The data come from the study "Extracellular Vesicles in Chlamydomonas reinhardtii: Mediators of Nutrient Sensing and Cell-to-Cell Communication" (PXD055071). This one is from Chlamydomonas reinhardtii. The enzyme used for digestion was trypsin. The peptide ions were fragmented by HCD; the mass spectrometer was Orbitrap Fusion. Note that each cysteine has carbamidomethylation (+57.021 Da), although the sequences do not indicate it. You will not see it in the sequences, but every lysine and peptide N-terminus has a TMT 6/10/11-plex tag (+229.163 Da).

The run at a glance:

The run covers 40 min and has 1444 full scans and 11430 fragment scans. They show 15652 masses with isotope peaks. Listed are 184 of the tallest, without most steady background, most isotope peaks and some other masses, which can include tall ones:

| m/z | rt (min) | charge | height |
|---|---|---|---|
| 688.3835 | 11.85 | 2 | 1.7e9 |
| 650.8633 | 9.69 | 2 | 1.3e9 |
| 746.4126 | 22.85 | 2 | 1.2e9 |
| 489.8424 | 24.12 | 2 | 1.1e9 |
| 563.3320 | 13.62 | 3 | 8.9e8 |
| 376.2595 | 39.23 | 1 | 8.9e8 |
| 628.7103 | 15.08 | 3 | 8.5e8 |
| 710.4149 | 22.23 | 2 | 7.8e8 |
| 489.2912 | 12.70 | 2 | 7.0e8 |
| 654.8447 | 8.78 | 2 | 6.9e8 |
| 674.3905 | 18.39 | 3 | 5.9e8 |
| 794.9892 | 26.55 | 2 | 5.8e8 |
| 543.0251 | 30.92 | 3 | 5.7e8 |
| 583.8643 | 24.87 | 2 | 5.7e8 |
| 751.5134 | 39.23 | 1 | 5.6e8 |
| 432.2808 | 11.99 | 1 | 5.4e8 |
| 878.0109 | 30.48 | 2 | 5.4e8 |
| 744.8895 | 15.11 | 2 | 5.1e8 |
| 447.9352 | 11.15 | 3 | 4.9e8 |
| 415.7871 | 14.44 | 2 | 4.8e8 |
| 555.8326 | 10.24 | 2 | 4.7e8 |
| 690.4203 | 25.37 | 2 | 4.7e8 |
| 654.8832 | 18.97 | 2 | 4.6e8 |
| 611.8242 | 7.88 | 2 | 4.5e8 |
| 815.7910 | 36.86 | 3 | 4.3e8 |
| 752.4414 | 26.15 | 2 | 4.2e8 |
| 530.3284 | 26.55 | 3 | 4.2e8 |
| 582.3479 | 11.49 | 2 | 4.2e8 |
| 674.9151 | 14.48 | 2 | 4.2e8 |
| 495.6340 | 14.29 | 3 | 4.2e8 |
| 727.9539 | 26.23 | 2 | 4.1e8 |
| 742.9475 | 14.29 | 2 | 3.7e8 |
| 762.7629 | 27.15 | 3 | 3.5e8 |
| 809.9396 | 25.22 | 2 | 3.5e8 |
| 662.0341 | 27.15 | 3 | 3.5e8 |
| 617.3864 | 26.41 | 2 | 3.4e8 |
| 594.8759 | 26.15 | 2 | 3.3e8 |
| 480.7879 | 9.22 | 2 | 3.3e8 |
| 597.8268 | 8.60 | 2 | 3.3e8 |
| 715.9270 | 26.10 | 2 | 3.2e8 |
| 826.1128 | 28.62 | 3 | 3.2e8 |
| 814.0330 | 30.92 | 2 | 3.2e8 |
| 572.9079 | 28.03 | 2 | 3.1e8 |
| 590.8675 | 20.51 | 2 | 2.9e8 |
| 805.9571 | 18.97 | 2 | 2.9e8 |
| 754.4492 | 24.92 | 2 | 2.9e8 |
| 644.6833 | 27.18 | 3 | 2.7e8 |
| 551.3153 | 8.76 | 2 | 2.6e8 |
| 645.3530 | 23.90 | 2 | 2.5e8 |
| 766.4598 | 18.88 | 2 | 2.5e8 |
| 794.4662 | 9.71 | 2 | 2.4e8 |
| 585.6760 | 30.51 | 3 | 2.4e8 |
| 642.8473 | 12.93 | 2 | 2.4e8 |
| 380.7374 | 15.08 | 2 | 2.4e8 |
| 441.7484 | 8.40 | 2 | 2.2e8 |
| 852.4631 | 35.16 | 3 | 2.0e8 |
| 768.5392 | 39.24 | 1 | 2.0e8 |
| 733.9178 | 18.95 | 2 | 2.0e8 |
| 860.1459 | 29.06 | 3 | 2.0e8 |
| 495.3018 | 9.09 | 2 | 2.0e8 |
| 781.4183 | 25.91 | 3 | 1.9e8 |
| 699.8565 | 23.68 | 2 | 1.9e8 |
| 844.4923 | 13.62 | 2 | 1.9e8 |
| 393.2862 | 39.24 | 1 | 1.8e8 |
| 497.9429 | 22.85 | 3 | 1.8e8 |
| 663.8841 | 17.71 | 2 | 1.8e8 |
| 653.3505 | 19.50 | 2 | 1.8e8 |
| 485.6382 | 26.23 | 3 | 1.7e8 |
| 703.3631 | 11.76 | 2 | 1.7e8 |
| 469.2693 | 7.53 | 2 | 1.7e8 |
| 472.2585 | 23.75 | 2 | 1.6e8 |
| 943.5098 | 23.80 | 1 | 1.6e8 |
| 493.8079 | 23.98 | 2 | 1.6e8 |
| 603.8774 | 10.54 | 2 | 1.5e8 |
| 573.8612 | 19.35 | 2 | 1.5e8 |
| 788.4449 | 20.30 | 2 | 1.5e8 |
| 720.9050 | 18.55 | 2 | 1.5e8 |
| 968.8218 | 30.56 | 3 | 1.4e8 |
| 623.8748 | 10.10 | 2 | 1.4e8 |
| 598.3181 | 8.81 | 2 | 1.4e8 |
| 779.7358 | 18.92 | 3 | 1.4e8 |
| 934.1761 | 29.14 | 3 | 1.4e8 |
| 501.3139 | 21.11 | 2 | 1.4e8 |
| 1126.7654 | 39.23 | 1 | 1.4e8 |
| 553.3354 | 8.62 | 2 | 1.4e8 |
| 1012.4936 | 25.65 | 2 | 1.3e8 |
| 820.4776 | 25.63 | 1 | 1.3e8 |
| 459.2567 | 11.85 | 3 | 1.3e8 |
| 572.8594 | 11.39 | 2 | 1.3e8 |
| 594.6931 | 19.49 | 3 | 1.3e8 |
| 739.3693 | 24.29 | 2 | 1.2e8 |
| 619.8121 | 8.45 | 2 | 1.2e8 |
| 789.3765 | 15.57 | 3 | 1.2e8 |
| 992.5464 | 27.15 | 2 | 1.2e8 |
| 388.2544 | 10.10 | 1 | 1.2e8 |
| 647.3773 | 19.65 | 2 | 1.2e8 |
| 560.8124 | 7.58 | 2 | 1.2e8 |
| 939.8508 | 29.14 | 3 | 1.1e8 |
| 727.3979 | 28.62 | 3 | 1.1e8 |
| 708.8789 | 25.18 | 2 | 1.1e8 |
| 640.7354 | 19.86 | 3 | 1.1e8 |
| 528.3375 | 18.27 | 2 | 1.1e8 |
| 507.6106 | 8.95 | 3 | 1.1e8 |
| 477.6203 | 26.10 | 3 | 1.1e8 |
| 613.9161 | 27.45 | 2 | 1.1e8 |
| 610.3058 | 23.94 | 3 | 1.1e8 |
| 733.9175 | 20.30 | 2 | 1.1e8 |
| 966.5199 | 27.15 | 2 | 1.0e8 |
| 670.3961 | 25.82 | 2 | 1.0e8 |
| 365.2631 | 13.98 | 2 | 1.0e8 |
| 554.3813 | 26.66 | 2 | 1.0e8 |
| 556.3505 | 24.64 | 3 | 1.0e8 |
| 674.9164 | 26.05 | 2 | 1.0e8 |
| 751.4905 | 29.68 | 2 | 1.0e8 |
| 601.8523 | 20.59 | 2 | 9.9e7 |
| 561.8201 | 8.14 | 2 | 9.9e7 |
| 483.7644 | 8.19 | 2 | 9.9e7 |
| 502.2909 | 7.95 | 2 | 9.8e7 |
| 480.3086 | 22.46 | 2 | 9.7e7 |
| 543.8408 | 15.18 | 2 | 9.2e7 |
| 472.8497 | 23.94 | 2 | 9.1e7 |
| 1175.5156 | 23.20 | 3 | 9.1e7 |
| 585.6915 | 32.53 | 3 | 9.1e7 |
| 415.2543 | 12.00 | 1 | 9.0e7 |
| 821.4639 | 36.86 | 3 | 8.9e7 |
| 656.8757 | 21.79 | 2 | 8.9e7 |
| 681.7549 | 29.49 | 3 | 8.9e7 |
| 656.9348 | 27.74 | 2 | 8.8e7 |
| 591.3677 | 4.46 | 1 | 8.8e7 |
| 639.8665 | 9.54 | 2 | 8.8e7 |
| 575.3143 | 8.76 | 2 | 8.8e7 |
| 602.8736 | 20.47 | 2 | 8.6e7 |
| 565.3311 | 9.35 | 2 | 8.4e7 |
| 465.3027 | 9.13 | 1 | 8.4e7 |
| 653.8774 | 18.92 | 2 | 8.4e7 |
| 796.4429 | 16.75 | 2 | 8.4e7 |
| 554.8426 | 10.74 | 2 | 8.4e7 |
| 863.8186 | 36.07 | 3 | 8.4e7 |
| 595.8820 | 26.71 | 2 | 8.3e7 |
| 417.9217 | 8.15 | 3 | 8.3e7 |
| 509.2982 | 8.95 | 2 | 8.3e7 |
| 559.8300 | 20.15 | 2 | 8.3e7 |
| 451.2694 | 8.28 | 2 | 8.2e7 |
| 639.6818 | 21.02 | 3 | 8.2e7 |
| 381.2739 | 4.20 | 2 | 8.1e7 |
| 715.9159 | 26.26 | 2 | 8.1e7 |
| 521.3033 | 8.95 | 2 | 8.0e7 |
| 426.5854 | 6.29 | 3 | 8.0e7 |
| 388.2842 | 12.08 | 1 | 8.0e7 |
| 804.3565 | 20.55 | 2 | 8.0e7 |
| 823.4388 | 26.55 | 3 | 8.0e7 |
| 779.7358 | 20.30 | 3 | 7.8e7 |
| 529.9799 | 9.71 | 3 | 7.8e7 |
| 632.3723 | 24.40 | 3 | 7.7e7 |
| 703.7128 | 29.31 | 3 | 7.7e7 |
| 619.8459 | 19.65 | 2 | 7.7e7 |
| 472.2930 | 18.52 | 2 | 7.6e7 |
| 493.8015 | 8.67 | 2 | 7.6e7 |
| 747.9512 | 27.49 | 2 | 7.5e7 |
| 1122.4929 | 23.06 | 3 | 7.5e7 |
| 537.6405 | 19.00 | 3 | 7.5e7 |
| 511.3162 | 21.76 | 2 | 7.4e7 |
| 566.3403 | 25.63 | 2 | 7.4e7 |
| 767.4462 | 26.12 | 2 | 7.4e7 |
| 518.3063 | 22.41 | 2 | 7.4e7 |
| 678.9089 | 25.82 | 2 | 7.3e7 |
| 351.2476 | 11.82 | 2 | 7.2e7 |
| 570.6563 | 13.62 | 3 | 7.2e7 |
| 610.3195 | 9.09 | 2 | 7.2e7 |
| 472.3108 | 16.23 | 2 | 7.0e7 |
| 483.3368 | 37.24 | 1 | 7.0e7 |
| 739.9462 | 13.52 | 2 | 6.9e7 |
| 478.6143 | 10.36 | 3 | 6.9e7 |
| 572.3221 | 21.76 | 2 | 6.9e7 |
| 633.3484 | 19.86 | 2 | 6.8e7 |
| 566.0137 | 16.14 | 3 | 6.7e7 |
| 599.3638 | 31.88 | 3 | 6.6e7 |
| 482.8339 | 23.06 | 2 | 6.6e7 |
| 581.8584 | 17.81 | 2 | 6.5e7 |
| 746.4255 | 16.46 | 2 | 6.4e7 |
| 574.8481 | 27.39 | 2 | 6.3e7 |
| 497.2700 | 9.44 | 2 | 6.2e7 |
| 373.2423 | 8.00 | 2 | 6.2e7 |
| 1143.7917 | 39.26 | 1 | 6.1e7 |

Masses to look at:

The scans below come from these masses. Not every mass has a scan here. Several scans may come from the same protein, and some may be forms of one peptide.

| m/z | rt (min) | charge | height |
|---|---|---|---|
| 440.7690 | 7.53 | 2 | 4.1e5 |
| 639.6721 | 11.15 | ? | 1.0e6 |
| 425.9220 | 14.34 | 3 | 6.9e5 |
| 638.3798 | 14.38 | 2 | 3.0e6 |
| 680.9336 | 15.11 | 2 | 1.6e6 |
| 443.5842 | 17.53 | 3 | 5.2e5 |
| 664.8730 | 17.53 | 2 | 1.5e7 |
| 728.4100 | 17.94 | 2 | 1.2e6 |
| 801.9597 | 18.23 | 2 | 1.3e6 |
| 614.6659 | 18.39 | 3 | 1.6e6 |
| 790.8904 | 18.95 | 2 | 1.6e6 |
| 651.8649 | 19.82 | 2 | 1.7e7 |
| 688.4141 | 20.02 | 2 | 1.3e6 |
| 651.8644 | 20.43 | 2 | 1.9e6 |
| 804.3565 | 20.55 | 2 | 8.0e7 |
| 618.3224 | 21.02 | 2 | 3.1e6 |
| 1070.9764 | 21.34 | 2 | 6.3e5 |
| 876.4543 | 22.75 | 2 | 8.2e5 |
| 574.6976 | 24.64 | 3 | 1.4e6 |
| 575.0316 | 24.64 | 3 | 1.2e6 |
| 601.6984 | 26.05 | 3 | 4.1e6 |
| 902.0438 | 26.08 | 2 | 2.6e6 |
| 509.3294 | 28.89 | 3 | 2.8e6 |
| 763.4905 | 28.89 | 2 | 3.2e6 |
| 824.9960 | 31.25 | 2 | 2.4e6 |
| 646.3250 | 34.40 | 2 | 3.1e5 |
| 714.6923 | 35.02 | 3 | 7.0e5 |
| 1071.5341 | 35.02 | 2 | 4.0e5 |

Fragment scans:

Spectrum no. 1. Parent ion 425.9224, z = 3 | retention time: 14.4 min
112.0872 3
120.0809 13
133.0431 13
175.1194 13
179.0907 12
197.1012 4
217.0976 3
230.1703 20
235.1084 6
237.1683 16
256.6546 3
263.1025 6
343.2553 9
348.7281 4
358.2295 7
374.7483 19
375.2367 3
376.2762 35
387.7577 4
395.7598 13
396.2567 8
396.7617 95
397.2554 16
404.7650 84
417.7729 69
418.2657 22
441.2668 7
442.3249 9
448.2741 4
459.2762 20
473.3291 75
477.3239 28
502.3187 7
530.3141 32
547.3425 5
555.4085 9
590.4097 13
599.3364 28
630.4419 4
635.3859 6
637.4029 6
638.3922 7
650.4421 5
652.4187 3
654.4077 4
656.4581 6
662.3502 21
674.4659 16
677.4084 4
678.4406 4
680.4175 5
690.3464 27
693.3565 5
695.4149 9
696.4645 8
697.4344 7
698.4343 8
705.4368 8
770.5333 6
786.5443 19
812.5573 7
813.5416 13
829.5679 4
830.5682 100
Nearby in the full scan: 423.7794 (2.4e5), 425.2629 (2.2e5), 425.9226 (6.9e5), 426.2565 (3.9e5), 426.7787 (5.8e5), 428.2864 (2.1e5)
Peptide: GATACLPK
Estimated probability: 99%
From: SRCR domain-containing protein (CHLRE_02g099350v5, A0A2K3E279)
Explained peaks: 473.33 is y2, 376.28 is y1, 530.31 is b4, 690.35 is b5, 662.35 is a5, 459.28 is b3, 230.17 is tag ion, 237.17 is y2 2+, 133.04 is C(cam) immonium, 358.23 is b2, 502.32 is a4, 441.27 is b3-H2O

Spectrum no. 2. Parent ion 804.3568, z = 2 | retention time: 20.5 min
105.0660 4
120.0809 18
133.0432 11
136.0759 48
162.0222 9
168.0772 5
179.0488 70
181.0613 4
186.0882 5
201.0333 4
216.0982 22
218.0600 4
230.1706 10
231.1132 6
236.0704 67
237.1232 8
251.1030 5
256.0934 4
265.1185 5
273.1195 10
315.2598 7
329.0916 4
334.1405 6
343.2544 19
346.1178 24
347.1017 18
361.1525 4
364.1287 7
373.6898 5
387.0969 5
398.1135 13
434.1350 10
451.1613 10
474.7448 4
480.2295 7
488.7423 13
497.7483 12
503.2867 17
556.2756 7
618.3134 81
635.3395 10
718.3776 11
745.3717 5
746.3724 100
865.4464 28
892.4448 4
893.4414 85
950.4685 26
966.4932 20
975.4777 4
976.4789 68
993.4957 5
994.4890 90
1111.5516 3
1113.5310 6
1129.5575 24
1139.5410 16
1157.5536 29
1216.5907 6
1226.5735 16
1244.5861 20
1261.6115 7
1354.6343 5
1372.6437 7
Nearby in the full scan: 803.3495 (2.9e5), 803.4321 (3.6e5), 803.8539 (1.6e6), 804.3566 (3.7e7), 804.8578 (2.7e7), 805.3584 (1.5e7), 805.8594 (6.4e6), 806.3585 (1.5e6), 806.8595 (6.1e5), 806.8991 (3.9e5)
Peptide: ICDQFTYSQGC
Estimated probability: 99%
From: Pherophorin domain-containing protein (CHLRE_05g238687v5, A0A2K3DT09)
Explained peaks: 746.37 is b4, 994.49 is b6, 893.44 is b5, 618.31 is b3, 179.05 is y1, 976.48 is b6-H2O, 236.07 is y2, 136.08 is Y immonium, 1157.55 is b7, 865.45 is a5, 1129.56 is a7, 346.12 is y3-H2O, 216.10 is internal SQ, 966.49 is a6, 1244.59 is b8, 343.25 is b1, 120.08 is F immonium, 347.10 is y3-NH3, 503.29 is b2, 1139.54 is b7-H2O, 1226.57 is b8-H2O, 718.38 is a4, 133.04 is C(cam) immonium, 230.17 is tag ion, 273.12 is internal SQG, 434.14 is y4-NH3, 451.16 is y4, 237.12 is internal TY-CO, 364.13 is y3, 1372.64 is b9, 315.26 is a1, 1216.59 is a8, 186.09 is internal QG, 1354.63 is b9-H2O, 265.12 is internal TY, 251.10 is internal YS, 218.06 is y2-H2O

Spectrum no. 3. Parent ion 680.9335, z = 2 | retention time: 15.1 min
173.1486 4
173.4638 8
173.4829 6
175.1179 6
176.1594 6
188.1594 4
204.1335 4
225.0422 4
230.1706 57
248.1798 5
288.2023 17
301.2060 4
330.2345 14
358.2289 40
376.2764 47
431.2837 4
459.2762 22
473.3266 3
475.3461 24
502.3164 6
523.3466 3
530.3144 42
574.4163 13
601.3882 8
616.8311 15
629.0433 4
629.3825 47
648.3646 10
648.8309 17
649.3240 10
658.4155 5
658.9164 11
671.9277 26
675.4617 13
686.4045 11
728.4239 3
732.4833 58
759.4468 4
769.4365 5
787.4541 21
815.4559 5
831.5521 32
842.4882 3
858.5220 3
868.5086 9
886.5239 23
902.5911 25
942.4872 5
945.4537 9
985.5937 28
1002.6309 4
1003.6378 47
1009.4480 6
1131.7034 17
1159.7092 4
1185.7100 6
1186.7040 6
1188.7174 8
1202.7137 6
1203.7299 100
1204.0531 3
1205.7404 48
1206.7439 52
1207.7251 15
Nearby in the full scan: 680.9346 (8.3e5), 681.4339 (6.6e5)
Peptide: QTAVGTVVK
Estimated probability: 99%
From: Protein BCCIP homolog (CHLRE_03g200991v5, A0A2K3DZK3)
Explained peaks: 732.48 is y5, 230.17 is tag ion, 629.38 is b4, 376.28 is y1, 1003.64 is y8, 530.31 is b3, 358.23 is b1, 831.55 is y6, 985.59 is b8, 671.93 is p-H2O 2+, 902.59 is y7, 475.35 is y2, 886.52 is b7, 459.28 is b2, 787.45 is b6, 330.23 is a1, 574.42 is y3, 675.46 is y4, 686.40 is b5, 868.51 is b7-H2O, 601.39 is a4, 502.32 is y8 2+, 769.44 is b6-H2O, 431.28 is a2, 858.52 is a7

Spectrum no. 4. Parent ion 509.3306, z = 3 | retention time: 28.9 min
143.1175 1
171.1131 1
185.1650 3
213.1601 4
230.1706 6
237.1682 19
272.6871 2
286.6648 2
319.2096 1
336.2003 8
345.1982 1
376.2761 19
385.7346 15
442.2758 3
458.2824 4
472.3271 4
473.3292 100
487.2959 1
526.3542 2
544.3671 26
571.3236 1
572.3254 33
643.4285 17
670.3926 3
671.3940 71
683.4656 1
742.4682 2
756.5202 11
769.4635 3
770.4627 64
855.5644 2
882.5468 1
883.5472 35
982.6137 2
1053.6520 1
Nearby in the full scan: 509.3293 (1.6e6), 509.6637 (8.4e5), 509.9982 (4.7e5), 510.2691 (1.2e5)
Peptide: DINVVLVAPK
Estimated probability: 99%
From: Acetohydroxy-acid reductoisomerase (CHLRE_10g434750v5, A8IAT4)
Explained peaks: 473.33 is y2, 671.39 is b4, 770.46 is b5, 883.55 is b6, 572.33 is b3, 544.37 is y3, 376.28 is y1, 237.17 is y2 2+, 756.52 is y5, 230.17 is tag ion, 213.16 is internal VL, 458.28 is b2, 185.17 is internal VL-CO, 982.61 is b7, 272.69 is y3 2+, 742.47 is a5, 526.35 is y3-H2O, 345.20 is b1, 143.12 is internal VA-CO, 171.11 is internal VA, 1053.65 is b8

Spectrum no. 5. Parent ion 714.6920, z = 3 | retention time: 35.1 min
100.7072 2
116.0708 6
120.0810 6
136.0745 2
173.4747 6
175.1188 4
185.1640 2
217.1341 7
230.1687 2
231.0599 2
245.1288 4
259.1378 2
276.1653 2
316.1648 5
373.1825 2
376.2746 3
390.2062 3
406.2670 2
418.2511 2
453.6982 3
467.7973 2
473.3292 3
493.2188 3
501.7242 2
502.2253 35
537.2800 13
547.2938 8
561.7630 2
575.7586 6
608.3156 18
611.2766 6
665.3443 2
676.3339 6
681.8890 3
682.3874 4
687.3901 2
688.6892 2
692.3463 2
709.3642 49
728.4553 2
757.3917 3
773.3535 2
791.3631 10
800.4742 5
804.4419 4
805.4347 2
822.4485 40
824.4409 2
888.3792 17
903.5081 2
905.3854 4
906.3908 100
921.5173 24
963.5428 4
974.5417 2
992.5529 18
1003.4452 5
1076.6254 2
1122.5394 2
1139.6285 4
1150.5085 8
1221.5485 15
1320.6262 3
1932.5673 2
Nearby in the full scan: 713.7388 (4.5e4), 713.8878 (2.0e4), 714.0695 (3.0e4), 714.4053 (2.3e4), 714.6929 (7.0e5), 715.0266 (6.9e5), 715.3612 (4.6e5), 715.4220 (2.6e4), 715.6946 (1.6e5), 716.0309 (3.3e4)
Peptide: STEEDDPFAVLTAFNTR
Estimated probability: 99%
From: Protein BCCIP homolog (CHLRE_03g200991v5, A0A2K3DZK3)
Explained peaks: 906.39 is b6, 709.36 is y6, 822.45 is y7, 921.52 is y8, 608.32 is y5, 992.55 is y9, 888.38 is b6-H2O, 1221.55 is b9, 537.28 is y4, 791.36 is b5, 547.29 is b3, 1150.51 is b8, 217.13 is internal PF-CO, 120.08 is F immonium, 676.33 is b4, 1003.45 is b7, 316.16 is internal PFA, 804.44 is y7-H2O, 245.13 is internal PF, 1139.63 is y10, 175.12 is y1, 1320.63 is b10, 390.21 is y3, 231.06 is internal DD, 974.54 is y9-H2O, 773.35 is b5-H2O, 230.17 is tag ion, 903.51 is y8-H2O, 373.18 is y3-NH3, 276.17 is y2, 418.25 is b2, 259.14 is y2-NH3

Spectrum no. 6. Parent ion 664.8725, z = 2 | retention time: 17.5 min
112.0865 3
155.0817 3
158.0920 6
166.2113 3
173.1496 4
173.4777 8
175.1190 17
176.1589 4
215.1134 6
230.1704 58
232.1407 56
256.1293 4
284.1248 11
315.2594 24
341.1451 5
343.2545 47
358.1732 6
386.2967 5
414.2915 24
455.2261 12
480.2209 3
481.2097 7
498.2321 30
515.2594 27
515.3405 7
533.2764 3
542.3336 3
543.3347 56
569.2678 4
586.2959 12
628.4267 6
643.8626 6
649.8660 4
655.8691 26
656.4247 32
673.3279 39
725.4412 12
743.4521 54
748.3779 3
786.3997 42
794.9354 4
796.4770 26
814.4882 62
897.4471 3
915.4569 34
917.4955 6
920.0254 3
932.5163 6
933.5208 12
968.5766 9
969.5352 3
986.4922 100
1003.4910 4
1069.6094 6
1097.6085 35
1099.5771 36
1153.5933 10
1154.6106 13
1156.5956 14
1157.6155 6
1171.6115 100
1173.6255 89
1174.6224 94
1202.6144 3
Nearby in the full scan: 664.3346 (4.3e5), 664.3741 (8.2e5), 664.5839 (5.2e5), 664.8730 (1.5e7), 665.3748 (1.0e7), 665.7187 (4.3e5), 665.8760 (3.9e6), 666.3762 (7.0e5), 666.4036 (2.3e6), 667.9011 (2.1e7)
Peptide: LAEISAPGEGR
Estimated probability: 99%
From: SRCR domain-containing protein (CHLRE_02g099350v5, A0A2K3E279)
Explained peaks: 986.49 is y10, 814.49 is b6, 230.17 is tag ion, 232.14 is y2, 543.33 is b3, 743.45 is b5, 343.25 is b1, 673.33 is y7, 1097.61 is b9, 915.46 is y9, 656.42 is b4, 498.23 is y5-NH3, 515.26 is y5, 655.87 is p-H2O 2+, 796.48 is b6-H2O, 315.26 is a1, 414.29 is b2, 175.12 is y1, 586.30 is y6, 725.44 is b5-H2O, 284.12 is internal PGE, 515.34 is a3, 1069.61 is a9, 215.11 is y2-NH3, 628.43 is a4, 158.09 is y1-NH3, 341.15 is internal PGEG, 386.30 is a2, 569.27 is y6-NH3, 256.13 is internal SAP, 112.09 is R-NH3 immonium, 897.45 is y9-H2O, 155.08 is internal PG

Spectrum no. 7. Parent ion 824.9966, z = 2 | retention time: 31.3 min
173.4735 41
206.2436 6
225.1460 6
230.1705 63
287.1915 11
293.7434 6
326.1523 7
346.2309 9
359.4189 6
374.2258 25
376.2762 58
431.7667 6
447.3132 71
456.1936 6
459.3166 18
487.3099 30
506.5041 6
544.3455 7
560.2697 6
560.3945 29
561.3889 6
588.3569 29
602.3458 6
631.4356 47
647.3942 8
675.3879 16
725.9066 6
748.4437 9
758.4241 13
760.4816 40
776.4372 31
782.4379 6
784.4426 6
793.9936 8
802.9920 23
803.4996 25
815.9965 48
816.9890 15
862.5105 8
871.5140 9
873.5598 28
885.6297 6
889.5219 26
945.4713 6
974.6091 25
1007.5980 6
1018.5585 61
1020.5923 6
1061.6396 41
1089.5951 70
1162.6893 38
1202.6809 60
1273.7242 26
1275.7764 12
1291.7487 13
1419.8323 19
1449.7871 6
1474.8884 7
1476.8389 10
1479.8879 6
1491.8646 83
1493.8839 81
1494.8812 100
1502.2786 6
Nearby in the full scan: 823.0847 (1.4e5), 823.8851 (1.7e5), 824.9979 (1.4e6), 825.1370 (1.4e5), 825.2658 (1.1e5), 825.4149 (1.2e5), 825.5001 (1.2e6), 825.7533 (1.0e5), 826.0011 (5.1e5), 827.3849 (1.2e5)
Peptide: GSITSTLEAIAK
Estimated probability: 99%
From: Uncharacterized protein (CHLRE_02g111400v5, A0A2K3E2Z6)
Explained peaks: 447.31 is y2, 1089.60 is b9, 230.17 is tag ion, 1018.56 is b8, 1202.68 is b10, 376.28 is y1, 816.00 is p-H2O 2+, 631.44 is y4, 1061.64 is y8, 760.48 is y5, 1162.69 is y9, 776.44 is b6, 487.31 is b3, 588.36 is b4, 560.39 is y3, 873.56 is y6, 889.52 is b7, 1273.72 is b11, 974.61 is y7, 374.23 is b2, 459.32 is a3, 675.39 is b5, 758.42 is b6-H2O, 1275.78 is y10, 287.19 is b1, 871.51 is b7-H2O, 346.23 is a2, 748.44 is a6, 647.39 is a5

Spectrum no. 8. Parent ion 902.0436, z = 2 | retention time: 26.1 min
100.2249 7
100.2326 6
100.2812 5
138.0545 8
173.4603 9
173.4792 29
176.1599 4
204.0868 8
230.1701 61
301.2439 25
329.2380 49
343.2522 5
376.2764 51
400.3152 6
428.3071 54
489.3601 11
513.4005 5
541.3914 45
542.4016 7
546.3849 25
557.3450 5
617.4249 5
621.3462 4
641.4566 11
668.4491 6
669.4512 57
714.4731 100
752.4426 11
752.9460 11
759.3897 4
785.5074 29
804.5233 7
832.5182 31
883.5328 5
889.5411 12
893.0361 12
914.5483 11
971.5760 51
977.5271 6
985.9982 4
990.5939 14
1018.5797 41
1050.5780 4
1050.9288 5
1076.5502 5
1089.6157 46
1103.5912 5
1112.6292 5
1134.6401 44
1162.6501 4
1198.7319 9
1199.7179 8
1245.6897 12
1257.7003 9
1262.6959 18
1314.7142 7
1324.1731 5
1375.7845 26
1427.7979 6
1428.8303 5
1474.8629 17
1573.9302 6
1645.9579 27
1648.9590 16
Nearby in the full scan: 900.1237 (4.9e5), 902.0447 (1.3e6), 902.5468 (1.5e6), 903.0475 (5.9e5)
Peptide: VVLQYGEAPAGIK
Estimated probability: 99%
From: Dynamin-related GTPase (CHLRE_02g079550v5, A0A2K3E0G2)
Explained peaks: 714.47 is y5, 230.17 is tag ion, 669.45 is b4, 428.31 is b2, 376.28 is y1, 971.58 is y8, 329.24 is b1, 1089.62 is b8, 541.39 is b3, 1134.64 is y9, 1018.58 is b7, 832.52 is b5, 785.51 is y6, 1375.78 is y11, 546.38 is y3, 301.24 is a1, 1262.70 is y10, 1474.86 is y12, 889.54 is b6, 893.04 is p-H2O 2+, 1245.69 is y10-NH3, 914.55 is y7, 641.46 is a4, 489.36 is y2, 1257.70 is b10, 804.52 is a5, 1314.71 is b11, 1427.80 is b12, 400.32 is a2, 617.42 is y4, 513.40 is a3

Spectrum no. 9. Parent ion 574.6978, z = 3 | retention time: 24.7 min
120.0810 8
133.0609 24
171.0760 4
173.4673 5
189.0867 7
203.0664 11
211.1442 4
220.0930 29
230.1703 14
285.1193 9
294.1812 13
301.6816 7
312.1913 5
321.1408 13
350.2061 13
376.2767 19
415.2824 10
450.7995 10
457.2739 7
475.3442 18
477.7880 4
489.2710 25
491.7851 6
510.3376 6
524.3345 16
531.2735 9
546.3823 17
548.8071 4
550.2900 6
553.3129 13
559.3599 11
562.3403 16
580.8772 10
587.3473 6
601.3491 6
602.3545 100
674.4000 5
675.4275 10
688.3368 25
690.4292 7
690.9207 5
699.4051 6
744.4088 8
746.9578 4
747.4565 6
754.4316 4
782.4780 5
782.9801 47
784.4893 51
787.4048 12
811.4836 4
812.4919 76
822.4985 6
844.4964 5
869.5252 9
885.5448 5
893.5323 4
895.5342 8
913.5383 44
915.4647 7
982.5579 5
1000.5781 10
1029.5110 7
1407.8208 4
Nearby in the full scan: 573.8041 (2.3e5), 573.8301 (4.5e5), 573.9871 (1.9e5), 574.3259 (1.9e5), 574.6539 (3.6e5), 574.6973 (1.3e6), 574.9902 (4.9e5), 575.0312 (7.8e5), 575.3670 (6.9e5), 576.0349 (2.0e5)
Peptide: IKEAFLGEK
Estimated probability: 90%
From: Dynamin-related GTPase (CHLRE_02g079550v5, A0A2K3E0G2)
Explained peaks: 376.28 is y1, 562.34 is y3, 524.33 is b5 2+, 230.17 is tag ion, 580.88 is b6 2+, 675.43 is y4, 450.80 is b4 2+, 415.28 is b3 2+, 120.08 is F immonium, 690.43 is y8 2+, 822.50 is y5, 893.53 is y6

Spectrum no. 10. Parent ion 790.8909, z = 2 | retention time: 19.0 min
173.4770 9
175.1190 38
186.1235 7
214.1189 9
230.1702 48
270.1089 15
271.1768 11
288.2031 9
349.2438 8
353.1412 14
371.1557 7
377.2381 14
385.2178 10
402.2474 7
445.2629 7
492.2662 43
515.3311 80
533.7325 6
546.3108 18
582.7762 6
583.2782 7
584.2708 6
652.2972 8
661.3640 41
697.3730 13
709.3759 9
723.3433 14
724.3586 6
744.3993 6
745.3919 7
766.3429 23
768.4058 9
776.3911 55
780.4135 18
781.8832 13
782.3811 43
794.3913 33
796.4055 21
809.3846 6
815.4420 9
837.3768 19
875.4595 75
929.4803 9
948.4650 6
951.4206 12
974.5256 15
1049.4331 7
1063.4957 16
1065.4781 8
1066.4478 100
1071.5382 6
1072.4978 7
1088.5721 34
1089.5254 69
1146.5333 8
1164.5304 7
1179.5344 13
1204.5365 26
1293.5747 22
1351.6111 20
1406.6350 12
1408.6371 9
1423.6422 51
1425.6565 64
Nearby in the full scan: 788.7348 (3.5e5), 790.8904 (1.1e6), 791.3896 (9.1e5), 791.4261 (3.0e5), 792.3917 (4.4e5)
Peptide: FDCNANDINLR
Estimated probability: 99%
From: BBSome complex member BBS5 PH domain-containing protein (CHLRE_06g267550v5, A8HWI3)
Explained peaks: 1066.45 is b7, 515.33 is y4, 230.17 is tag ion, 782.38 is p-NH3 2+, 492.27 is b2, 175.12 is y1, 1204.54 is y10, 766.34 is b4, 1293.57 is b9, 837.38 is b5, 377.24 is b1, 781.88 is p-H2O 2+, 1179.53 is b8, 951.42 is b6, 271.18 is y2-NH3, 385.22 is y3-NH3, 929.48 is y8, 288.20 is y2, 815.44 is y7, 349.24 is a1, 652.30 is b3, 402.25 is y3, 809.38 is a5, 744.40 is y6

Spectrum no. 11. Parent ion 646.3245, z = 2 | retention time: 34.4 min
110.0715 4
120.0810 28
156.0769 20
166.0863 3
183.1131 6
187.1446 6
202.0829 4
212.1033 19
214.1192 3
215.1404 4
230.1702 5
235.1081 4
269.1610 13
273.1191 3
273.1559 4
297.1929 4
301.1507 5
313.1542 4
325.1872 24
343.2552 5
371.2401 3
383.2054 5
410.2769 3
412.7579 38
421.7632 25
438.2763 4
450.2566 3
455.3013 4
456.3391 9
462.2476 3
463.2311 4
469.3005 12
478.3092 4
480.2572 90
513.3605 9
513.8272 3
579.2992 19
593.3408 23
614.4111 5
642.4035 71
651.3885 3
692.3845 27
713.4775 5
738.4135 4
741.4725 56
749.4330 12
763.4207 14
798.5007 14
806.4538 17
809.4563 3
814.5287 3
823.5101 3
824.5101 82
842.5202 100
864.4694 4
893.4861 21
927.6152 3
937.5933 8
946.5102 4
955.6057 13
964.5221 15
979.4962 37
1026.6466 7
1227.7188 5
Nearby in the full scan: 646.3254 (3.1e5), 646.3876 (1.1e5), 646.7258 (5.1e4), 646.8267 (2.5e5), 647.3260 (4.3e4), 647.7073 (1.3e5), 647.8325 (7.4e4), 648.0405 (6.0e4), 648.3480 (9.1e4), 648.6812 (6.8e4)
Peptide: GYELATDFF
Estimated probability: 85%
From: Pherophorin domain-containing protein (CHLRE_05g238687v5, A0A2K3DT09)
Explained peaks: 979.50 is b7, 120.08 is F immonium, 692.38 is b4, 579.30 is b3, 763.42 is b5, 230.17 is tag ion, 313.15 is y2, 864.47 is b6, 166.09 is y1, 450.26 is b2

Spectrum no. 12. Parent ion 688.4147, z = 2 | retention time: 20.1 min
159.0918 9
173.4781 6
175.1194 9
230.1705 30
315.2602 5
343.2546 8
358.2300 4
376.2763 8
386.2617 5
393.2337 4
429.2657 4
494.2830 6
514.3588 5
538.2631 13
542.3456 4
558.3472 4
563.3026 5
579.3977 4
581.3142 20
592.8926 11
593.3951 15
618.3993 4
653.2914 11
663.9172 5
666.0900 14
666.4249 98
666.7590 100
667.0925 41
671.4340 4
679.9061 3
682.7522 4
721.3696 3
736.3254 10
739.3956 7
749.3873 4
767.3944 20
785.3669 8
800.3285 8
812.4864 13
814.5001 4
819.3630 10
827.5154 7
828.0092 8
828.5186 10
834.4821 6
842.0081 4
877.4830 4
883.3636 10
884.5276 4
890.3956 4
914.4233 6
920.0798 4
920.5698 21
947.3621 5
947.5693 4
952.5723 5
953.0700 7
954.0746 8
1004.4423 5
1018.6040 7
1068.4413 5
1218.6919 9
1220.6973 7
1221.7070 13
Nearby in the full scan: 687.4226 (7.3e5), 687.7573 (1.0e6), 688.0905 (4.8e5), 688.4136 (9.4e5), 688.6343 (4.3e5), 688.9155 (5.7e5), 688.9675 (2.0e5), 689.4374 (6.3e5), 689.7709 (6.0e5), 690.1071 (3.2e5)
Peptide: QALSELEK
Estimated probability: 90%
From: RNA helicase (CHLRE_03g158750v5, A0A2K3DW82)
Explained peaks: 230.17 is tag ion, 376.28 is y1, 1018.60 is y7, 834.48 is y5, 514.36 is a3, 429.27 is b2, 618.40 is y3, 358.23 is b1, 947.57 is y6, 542.35 is b3, 679.91 is p-NH3 2+

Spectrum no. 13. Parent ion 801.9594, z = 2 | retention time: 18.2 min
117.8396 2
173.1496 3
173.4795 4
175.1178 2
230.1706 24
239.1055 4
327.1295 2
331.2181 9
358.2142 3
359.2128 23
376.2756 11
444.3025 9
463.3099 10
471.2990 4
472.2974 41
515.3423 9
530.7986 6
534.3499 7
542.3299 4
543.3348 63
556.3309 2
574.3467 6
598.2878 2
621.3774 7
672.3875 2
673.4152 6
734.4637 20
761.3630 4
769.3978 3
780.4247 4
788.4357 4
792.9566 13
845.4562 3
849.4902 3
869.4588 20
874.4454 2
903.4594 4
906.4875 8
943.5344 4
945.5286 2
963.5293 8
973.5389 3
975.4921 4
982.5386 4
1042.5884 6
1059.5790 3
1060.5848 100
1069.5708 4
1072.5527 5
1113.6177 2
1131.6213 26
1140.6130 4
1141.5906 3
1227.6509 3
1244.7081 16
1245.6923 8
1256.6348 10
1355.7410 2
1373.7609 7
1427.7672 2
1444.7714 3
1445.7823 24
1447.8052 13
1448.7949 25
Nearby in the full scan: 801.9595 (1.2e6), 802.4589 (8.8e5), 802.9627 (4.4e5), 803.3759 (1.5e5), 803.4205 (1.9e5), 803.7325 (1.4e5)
Peptide: ELAPGGDLSASK
Estimated probability: 99%
From: Uncharacterized protein (CHLRE_09g414200v5, A8J4X1)
Explained peaks: 1060.58 is y9, 543.33 is b3, 472.30 is b2, 1131.62 is y10, 230.17 is tag ion, 359.21 is b1, 869.46 is b7, 734.46 is y5, 1244.71 is y11, 792.96 is p-H2O 2+, 376.28 is y1, 463.31 is y2, 444.30 is a2, 515.34 is a3, 331.22 is a1, 963.53 is y8, 621.38 is y4, 534.35 is y3, 530.80 is y9 2+, 1069.57 is b9, 982.54 is b8, 1140.61 is b10, 849.49 is y6, 1227.65 is b11, 945.53 is y8-H2O, 327.13 is internal PGGD, 1113.62 is y10-H2O

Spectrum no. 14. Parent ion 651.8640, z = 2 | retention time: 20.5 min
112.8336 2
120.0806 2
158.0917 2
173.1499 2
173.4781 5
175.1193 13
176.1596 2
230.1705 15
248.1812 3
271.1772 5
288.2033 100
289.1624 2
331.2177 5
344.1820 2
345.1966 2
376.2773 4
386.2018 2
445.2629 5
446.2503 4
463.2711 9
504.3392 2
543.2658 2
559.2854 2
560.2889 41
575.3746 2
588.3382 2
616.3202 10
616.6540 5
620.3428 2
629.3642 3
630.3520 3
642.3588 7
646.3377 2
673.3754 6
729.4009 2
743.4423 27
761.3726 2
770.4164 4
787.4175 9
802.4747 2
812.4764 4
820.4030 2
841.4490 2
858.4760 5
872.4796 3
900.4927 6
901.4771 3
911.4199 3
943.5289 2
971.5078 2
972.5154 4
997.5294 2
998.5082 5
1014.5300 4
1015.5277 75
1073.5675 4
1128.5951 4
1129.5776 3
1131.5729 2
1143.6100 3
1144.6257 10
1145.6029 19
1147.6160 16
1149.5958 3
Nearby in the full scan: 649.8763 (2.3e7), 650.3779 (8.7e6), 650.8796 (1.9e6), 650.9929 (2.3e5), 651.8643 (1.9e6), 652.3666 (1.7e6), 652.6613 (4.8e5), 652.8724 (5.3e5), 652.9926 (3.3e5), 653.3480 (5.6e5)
Peptide: TNN[Deamidated]LNLDIR
Estimated probability: 99%
From: Pherophorin domain-containing protein (CHLRE_05g238687v5, A0A2K3DT09)
Explained peaks: 288.20 is y2, 1015.53 is b7, 560.29 is b3, 743.44 is y6, 230.17 is tag ion, 175.12 is y1, 787.42 is b5, 673.38 is b4, 900.49 is b6, 998.51 is b7-NH3, 445.26 is b2, 271.18 is y2-NH3, 331.22 is b1, 858.48 is y7, 1128.60 is b8, 972.52 is y8, 630.35 is y5, 997.53 is b7-H2O, 158.09 is y1-NH3, 841.45 is y7-NH3, 386.20 is y3-NH3, 543.27 is b3-NH3

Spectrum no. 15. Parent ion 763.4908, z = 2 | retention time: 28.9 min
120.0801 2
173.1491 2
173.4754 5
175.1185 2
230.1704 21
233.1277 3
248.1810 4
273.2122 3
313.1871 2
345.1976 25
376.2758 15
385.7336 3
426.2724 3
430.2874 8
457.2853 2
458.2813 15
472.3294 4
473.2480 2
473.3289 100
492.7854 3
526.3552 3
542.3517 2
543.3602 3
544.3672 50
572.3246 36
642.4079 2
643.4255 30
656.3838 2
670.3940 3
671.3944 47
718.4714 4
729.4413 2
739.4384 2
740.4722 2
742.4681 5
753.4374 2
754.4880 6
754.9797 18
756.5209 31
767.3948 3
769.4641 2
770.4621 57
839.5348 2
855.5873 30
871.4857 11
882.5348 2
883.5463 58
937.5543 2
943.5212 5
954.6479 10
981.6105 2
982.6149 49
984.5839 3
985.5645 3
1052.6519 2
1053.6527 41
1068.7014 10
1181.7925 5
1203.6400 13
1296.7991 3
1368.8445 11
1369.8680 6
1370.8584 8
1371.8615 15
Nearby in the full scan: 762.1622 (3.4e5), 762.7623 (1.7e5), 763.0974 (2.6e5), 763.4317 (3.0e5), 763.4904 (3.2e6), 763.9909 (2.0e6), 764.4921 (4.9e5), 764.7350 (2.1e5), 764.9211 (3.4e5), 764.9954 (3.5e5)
The same neutral mass as scan 4, in a different charge state and at about the same time. Shared peaks include scan 4's b5, b6, b7, b8, y1, y2, y3 and y5.
Peptide: DINVVLVAPK
Estimated probability: 99%
From: Acetohydroxy-acid reductoisomerase (CHLRE_10g434750v5, A8IAT4)
Explained peaks: 473.33 is y2, 883.55 is b6, 770.46 is b5, 544.37 is y3, 982.61 is b7, 671.39 is b4, 1053.65 is b8, 572.32 is b3, 756.52 is y5, 855.59 is y6, 345.20 is b1, 230.17 is tag ion, 754.98 is p-NH3 2+, 376.28 is y1, 458.28 is b2, 1068.70 is y8, 954.65 is y7, 430.29 is a2, 754.49 is p-H2O 2+, 742.47 is a5, 1181.79 is y9, 526.36 is y3-H2O, 426.27 is internal INVV, 753.44 is b5-NH3, 313.19 is internal NVV

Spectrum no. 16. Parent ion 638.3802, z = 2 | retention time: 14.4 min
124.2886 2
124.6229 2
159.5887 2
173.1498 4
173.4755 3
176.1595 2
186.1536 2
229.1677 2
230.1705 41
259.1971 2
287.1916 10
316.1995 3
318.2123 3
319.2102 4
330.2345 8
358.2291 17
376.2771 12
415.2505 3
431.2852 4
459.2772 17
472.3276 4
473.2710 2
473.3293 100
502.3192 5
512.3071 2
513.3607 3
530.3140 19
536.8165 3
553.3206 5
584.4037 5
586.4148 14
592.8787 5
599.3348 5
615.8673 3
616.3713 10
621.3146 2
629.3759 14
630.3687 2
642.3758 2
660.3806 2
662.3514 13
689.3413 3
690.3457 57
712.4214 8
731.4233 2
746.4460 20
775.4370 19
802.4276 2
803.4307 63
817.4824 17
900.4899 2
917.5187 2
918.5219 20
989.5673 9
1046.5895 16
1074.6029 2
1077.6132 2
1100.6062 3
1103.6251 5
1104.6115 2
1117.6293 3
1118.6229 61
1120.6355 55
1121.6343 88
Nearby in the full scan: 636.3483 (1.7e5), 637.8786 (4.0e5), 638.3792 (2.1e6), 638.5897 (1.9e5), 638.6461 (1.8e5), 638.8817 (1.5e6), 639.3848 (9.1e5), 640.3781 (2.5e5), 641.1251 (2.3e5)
Same neutral mass as scan 1, in a different charge state and at about the same time. The peaks in common include that scan's b2, b3, b4, b5, y1 and y2.
Peptide: GATACLPK
Estimated probability: 99%
From: SRCR domain-containing protein (CHLRE_02g099350v5, A0A2K3E279)
Explained peaks: 473.33 is y2, 803.43 is b6, 690.35 is b5, 230.17 is tag ion, 746.45 is y4, 918.52 is y6, 530.31 is b4, 775.44 is a6, 358.23 is b2, 459.28 is b3, 817.48 is y5, 629.38 is p-H2O 2+, 586.41 is y3, 662.35 is a5, 376.28 is y1, 287.19 is b1, 989.57 is y7, 330.23 is a2, 502.32 is a4, 431.29 is a3, 259.20 is a1, 512.31 is b4-H2O, 900.49 is b7

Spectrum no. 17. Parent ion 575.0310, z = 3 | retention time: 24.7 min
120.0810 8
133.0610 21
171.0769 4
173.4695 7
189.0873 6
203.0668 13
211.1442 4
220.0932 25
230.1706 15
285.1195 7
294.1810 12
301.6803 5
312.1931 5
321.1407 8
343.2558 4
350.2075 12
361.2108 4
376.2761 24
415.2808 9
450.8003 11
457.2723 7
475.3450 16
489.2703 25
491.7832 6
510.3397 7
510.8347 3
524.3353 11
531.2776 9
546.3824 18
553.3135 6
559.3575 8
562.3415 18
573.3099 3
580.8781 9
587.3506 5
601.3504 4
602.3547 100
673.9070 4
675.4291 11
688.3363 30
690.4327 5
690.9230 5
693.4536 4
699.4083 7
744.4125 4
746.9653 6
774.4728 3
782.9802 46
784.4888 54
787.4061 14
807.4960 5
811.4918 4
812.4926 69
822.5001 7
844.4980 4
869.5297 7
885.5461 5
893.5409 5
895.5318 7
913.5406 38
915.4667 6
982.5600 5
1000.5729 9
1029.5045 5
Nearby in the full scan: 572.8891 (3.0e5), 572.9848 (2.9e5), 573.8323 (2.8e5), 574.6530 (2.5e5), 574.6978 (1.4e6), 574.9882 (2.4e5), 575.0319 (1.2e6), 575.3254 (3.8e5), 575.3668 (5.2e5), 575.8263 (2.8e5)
Peptide: IKEAFLGEK as its M+1 isotope
Estimated probability: 80%
From: Dynamin-related GTPase (CHLRE_02g079550v5, A0A2K3E0G2), if the peptide is right
Explained peaks: 376.28 is y1, 562.34 is y3, 230.17 is tag ion, 524.34 is b5 2+, 450.80 is b4 2+, 675.43 is y4, 415.28 is b3 2+, 580.88 is b6 2+, 120.08 is F immonium, 822.50 is y5, 893.54 is y6, 343.26 is b1, 673.91 is b8 2+

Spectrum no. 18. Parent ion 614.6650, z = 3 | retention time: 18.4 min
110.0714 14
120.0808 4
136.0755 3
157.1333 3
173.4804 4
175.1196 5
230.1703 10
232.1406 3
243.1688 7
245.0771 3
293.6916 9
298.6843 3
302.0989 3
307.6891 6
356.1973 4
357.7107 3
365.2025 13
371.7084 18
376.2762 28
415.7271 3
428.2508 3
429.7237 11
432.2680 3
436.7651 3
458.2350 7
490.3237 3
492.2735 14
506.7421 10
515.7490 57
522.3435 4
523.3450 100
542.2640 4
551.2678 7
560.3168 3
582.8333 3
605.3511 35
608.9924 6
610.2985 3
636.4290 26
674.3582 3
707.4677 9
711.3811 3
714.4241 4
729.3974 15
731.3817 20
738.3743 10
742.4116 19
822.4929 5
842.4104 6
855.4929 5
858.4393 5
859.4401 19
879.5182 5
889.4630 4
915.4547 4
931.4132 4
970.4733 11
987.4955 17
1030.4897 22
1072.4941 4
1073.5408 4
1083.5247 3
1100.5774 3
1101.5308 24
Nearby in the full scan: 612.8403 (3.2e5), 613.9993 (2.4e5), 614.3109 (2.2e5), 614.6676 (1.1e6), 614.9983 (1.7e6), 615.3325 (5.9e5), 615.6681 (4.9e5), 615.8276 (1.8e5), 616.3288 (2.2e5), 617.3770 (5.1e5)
Peptide: FIDHLQQGNTNLGR
Estimated probability: 99%
From: RNA helicase (CHLRE_03g158750v5, A0A2K3DW82)
Explained peaks: 605.35 is b3, 731.38 is y7, 859.44 is y8, 742.41 is b4, 371.71 is b4 2+, 987.50 is y9, 110.07 is H immonium, 970.47 is y9-NH3, 230.17 is tag ion, 842.41 is y8-NH3, 608.99 is p-NH3 3+, 855.49 is b5, 175.12 is y1, 120.08 is F immonium, 674.36 is y6, 1100.58 is y10, 428.25 is b5 2+, 232.14 is y2, 490.32 is b2, 560.32 is y5

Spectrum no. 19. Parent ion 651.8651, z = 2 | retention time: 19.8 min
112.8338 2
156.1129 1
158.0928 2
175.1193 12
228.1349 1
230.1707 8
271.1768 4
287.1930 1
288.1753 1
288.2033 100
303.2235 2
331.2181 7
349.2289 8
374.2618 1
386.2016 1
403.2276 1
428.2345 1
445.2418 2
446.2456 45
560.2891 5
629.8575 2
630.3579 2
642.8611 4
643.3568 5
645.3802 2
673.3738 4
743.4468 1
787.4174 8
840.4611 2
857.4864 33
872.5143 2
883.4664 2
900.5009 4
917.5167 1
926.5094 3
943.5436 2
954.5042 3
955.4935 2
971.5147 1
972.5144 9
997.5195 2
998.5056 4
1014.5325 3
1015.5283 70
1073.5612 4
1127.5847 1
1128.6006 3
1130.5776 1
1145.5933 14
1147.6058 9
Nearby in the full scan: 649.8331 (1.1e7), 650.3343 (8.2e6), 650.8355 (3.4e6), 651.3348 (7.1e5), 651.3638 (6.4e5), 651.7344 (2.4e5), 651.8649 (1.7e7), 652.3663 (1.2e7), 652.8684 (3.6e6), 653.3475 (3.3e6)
The same precursor as scan 14. A modification may sit on another residue here, which would move the fragments between the two sites. The peaks in common include that scan's b5, b6, b7, y1, y2, y5, y6 and y8.
Peptide: TN[Deamidated]NLNLDIR
Estimated probability: 99%
From: Pherophorin domain-containing protein (CHLRE_05g238687v5, A0A2K3DT09)
Explained peaks: 288.20 is y2, 1015.53 is b7, 446.25 is b2, 857.49 is y7, 175.12 is y1, 972.51 is y8, 787.42 is b5, 230.17 is tag ion, 331.22 is b1, 560.29 is b3, 643.36 is p-NH3 2+, 673.37 is b4, 271.18 is y2-NH3, 900.50 is b6, 642.86 is p-H2O 2+, 998.51 is b7-NH3, 954.50 is y8-H2O, 840.46 is y7-NH3, 303.22 is a1, 630.36 is y5, 997.52 is b7-H2O, 955.49 is y8-NH3, 645.38 is a4, 158.09 is y1-NH3, 883.47 is b6-NH3, 228.13 is internal NL, 743.45 is y6, 386.20 is y3-NH3, 428.23 is b2-H2O, 403.23 is y3

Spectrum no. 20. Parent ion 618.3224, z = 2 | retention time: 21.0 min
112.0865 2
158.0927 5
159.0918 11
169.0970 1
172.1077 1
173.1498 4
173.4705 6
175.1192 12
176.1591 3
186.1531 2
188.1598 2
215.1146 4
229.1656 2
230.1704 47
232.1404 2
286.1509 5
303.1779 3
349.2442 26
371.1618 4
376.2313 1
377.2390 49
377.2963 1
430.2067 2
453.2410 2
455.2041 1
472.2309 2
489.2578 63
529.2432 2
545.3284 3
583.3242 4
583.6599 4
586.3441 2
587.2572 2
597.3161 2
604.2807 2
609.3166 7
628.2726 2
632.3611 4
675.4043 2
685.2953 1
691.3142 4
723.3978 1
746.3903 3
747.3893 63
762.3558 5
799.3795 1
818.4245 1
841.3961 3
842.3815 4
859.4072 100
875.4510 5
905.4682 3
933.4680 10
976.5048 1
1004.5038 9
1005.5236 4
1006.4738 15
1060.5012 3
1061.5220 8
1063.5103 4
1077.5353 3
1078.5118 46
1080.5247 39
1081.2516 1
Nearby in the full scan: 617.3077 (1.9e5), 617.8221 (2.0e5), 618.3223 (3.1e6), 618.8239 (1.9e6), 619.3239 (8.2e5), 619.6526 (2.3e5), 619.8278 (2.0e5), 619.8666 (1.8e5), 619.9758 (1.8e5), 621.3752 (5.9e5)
Peptide: FPASDWAGR
Estimated probability: 99%
From: SRCR domain-containing protein (CHLRE_02g099350v5, A0A2K3E279)
Explained peaks: 859.41 is y8, 489.26 is y4, 747.39 is b5, 377.24 is b1, 230.17 is tag ion, 349.24 is a1, 175.12 is y1, 159.09 is W immonium, 933.47 is b6, 1004.50 is b7, 1061.52 is b8, 609.32 is p-H2O 2+, 158.09 is y1-NH3, 286.15 is y3-NH3, 762.36 is y7, 691.31 is y6, 215.11 is y2-NH3, 842.38 is y8-NH3, 632.36 is b4, 545.33 is b3, 303.18 is y3, 905.47 is a6, 841.40 is y8-H2O, 430.21 is y8 2+, 472.23 is y4-NH3, 112.09 is R-NH3 immonium, 628.27 is internal PASDWA, 232.14 is y2, 587.26 is y5-NH3, 604.28 is y5, 976.50 is a7, 169.10 is internal PA

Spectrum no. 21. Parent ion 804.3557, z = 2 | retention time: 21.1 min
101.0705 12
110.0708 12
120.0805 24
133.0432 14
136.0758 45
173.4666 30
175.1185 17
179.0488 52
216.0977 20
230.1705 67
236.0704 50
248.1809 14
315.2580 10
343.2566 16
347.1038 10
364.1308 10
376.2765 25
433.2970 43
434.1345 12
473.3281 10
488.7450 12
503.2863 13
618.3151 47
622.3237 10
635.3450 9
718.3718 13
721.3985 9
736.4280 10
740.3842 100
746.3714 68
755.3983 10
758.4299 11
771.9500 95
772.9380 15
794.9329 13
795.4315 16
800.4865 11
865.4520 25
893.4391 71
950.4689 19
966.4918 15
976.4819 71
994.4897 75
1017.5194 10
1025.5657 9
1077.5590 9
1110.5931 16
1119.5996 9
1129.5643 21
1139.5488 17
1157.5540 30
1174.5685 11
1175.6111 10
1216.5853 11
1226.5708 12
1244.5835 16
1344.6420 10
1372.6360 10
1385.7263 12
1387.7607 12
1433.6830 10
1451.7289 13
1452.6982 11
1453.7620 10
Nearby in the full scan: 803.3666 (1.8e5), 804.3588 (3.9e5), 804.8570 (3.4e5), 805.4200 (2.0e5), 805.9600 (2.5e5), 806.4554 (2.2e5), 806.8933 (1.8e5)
The same precursor as scan 2. Shared peaks include scan 2's b5, b6, b7, b8, b9, y1, y2 and y3.
Peptide: ICDQFTYSQGC
Estimated probability: 99%
From: Pherophorin domain-containing protein (CHLRE_05g238687v5, A0A2K3DT09)
Explained peaks: 994.49 is b6, 976.48 is b6-H2O, 893.44 is b5, 746.37 is b4, 230.17 is tag ion, 179.05 is y1, 236.07 is y2, 618.32 is b3, 136.08 is Y immonium, 1157.55 is b7, 865.45 is a5, 120.08 is F immonium, 1129.56 is a7, 216.10 is internal SQ, 1139.55 is b7-H2O, 343.26 is b1, 1244.58 is b8, 966.49 is a6, 133.04 is C(cam) immonium, 503.29 is b2, 101.07 is Q immonium, 434.13 is y4-NH3, 1226.57 is b8-H2O, 1216.59 is a8, 1344.64 is a9, 347.10 is y3-NH3, 364.13 is y3, 1372.64 is b9, 315.26 is a1

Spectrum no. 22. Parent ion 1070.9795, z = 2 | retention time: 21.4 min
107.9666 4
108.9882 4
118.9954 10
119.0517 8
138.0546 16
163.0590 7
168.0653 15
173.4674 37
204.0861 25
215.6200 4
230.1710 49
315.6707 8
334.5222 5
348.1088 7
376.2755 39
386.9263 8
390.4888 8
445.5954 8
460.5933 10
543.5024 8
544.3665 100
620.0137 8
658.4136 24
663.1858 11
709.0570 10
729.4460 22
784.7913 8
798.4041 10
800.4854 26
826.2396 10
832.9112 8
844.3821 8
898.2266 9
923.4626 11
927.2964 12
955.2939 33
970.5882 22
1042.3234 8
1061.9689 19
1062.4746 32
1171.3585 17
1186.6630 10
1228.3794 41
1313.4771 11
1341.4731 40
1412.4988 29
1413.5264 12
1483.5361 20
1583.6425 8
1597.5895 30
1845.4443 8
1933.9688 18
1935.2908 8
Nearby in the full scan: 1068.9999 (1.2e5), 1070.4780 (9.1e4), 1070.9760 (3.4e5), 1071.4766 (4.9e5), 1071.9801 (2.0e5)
Peptide: no peptide assigned

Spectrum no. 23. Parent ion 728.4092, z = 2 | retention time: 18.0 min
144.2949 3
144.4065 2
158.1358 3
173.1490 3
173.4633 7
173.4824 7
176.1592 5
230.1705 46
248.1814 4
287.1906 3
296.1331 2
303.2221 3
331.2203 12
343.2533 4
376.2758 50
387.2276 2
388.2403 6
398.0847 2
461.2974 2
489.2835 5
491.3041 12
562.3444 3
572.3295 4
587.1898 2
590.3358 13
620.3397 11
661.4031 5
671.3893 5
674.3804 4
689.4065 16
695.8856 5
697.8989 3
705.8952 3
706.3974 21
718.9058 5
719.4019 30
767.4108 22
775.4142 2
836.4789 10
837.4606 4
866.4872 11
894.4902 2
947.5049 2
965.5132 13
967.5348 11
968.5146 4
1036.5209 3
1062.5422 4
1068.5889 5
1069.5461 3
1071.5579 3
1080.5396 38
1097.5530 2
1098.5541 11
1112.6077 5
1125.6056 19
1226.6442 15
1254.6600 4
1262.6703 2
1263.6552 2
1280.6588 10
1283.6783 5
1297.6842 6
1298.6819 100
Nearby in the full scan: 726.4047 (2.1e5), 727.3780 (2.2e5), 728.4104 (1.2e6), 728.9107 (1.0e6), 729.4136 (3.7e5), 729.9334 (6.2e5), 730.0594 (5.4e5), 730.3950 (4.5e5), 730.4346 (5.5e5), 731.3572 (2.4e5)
Peptide: TGTTVFEDK
Estimated probability: 99%
From: LMBR1-like membrane protein (CHLRE_10g453100v5, A0A2K3DBA5)
Explained peaks: 376.28 is y1, 230.17 is tag ion, 1080.54 is b8, 719.40 is p-H2O 2+, 767.41 is y4, 1125.61 is y8, 689.41 is b5, 590.34 is b4, 965.51 is b7, 491.30 is y2, 331.22 is b1, 866.49 is y5, 620.34 is y3, 967.53 is y6, 836.48 is b6, 388.24 is b2, 489.28 is b3, 1068.59 is y7, 671.39 is b5-H2O, 572.33 is b4-H2O, 1062.54 is b8-H2O, 303.22 is a1, 562.34 is a4, 461.30 is a3, 947.50 is b7-H2O

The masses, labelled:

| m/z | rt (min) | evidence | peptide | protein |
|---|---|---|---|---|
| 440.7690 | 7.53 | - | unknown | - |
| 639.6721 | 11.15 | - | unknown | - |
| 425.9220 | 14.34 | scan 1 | GATACLPK | SRCR domain-containing protein (A0A2K3E279) |
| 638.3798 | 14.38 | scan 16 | GATACLPK | SRCR domain-containing protein (A0A2K3E279) |
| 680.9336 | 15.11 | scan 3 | QTAVGTVVK | Protein BCCIP homolog (A0A2K3DZK3) |
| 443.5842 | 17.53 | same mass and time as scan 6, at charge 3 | LAEISAPGEGR | SRCR domain-containing protein (A0A2K3E279) |
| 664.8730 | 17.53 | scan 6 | LAEISAPGEGR | SRCR domain-containing protein (A0A2K3E279) |
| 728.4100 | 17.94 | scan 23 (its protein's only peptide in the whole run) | TGTTVFEDK | LMBR1-like membrane protein (A0A2K3DBA5) (rests on one peptide) |
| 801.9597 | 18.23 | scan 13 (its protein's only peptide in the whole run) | ELAPGGDLSASK | Uncharacterized protein (A8J4X1) (rests on one peptide) |
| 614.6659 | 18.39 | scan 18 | FIDHLQQGNTNLGR | RNA helicase (A0A2K3DW82) |
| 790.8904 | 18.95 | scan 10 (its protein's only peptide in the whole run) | FDCNANDINLR | BBSome complex member BBS5 PH domain-containing protein (A8HWI3) (rests on one peptide) |
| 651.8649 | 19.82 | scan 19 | TN[Deamidated]NLNLDIR | Pherophorin domain-containing protein (A0A2K3DT09) |
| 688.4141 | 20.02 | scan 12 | QALSELEK | RNA helicase (A0A2K3DW82) |
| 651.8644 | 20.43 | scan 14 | TNN[Deamidated]LNLDIR | Pherophorin domain-containing protein (A0A2K3DT09) |
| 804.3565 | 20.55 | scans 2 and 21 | ICDQFTYSQGC | Pherophorin domain-containing protein (A0A2K3DT09) |
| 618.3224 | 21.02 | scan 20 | FPASDWAGR | SRCR domain-containing protein (A0A2K3E279) |
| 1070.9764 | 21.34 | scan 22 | unknown | - |
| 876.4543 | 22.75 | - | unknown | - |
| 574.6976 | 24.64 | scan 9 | IKEAFLGEK | Dynamin-related GTPase (A0A2K3E0G2) |
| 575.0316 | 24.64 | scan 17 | IKEAFLGEK as its M+1 isotope (uncertain) | Dynamin-related GTPase (A0A2K3E0G2), if the peptide is right |
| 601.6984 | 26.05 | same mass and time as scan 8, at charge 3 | VVLQYGEAPAGIK | Dynamin-related GTPase (A0A2K3E0G2) |
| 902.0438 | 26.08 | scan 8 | VVLQYGEAPAGIK | Dynamin-related GTPase (A0A2K3E0G2) |
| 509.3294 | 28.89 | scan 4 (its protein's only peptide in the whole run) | DINVVLVAPK | Acetohydroxy-acid reductoisomerase (A8IAT4) (rests on one peptide) |
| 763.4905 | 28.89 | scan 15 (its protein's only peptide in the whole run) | DINVVLVAPK | Acetohydroxy-acid reductoisomerase (A8IAT4) (rests on one peptide) |
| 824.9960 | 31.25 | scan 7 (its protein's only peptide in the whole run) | GSITSTLEAIAK | Uncharacterized protein (A0A2K3E2Z6) (rests on one peptide) |
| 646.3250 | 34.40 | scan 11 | GYELATDFF | Pherophorin domain-containing protein (A0A2K3DT09) |
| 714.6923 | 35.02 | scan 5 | STEEDDPFAVLTAFNTR | Protein BCCIP homolog (A0A2K3DZK3) |
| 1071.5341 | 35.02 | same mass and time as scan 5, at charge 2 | STEEDDPFAVLTAFNTR | Protein BCCIP homolog (A0A2K3DZK3) |

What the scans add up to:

- Scans 1, 6, 16 and 20: 3 peptides of SRCR domain-containing protein (CHLRE_02g099350v5, A0A2K3E279). These scans cover residues 70-80, 189-196 and 593-601 of its 1350 residues.
- Scans 2, 11, 14, 19 and 21: 3 peptides of Pherophorin domain-containing protein (CHLRE_05g238687v5, A0A2K3DT09). These scans cover residues 492-500, 581-591 and 703-711 of its 768 residues.
- Scans 3 and 5: 2 peptides of Protein BCCIP homolog (CHLRE_03g200991v5, A0A2K3DZK3). These scans cover residues 143-168 of its 464 residues.
- Scans 8 and 9: 2 peptides of Dynamin-related GTPase (CHLRE_02g079550v5, A0A2K3E0G2). These scans cover residues 33-45 and 71-79 of its 868 residues. Scan 17 may belong here too.
- Scans 12 and 18: 2 peptides of RNA helicase (CHLRE_03g158750v5, A0A2K3DW82). These scans cover residues 257-270 and 492-499 of its 570 residues.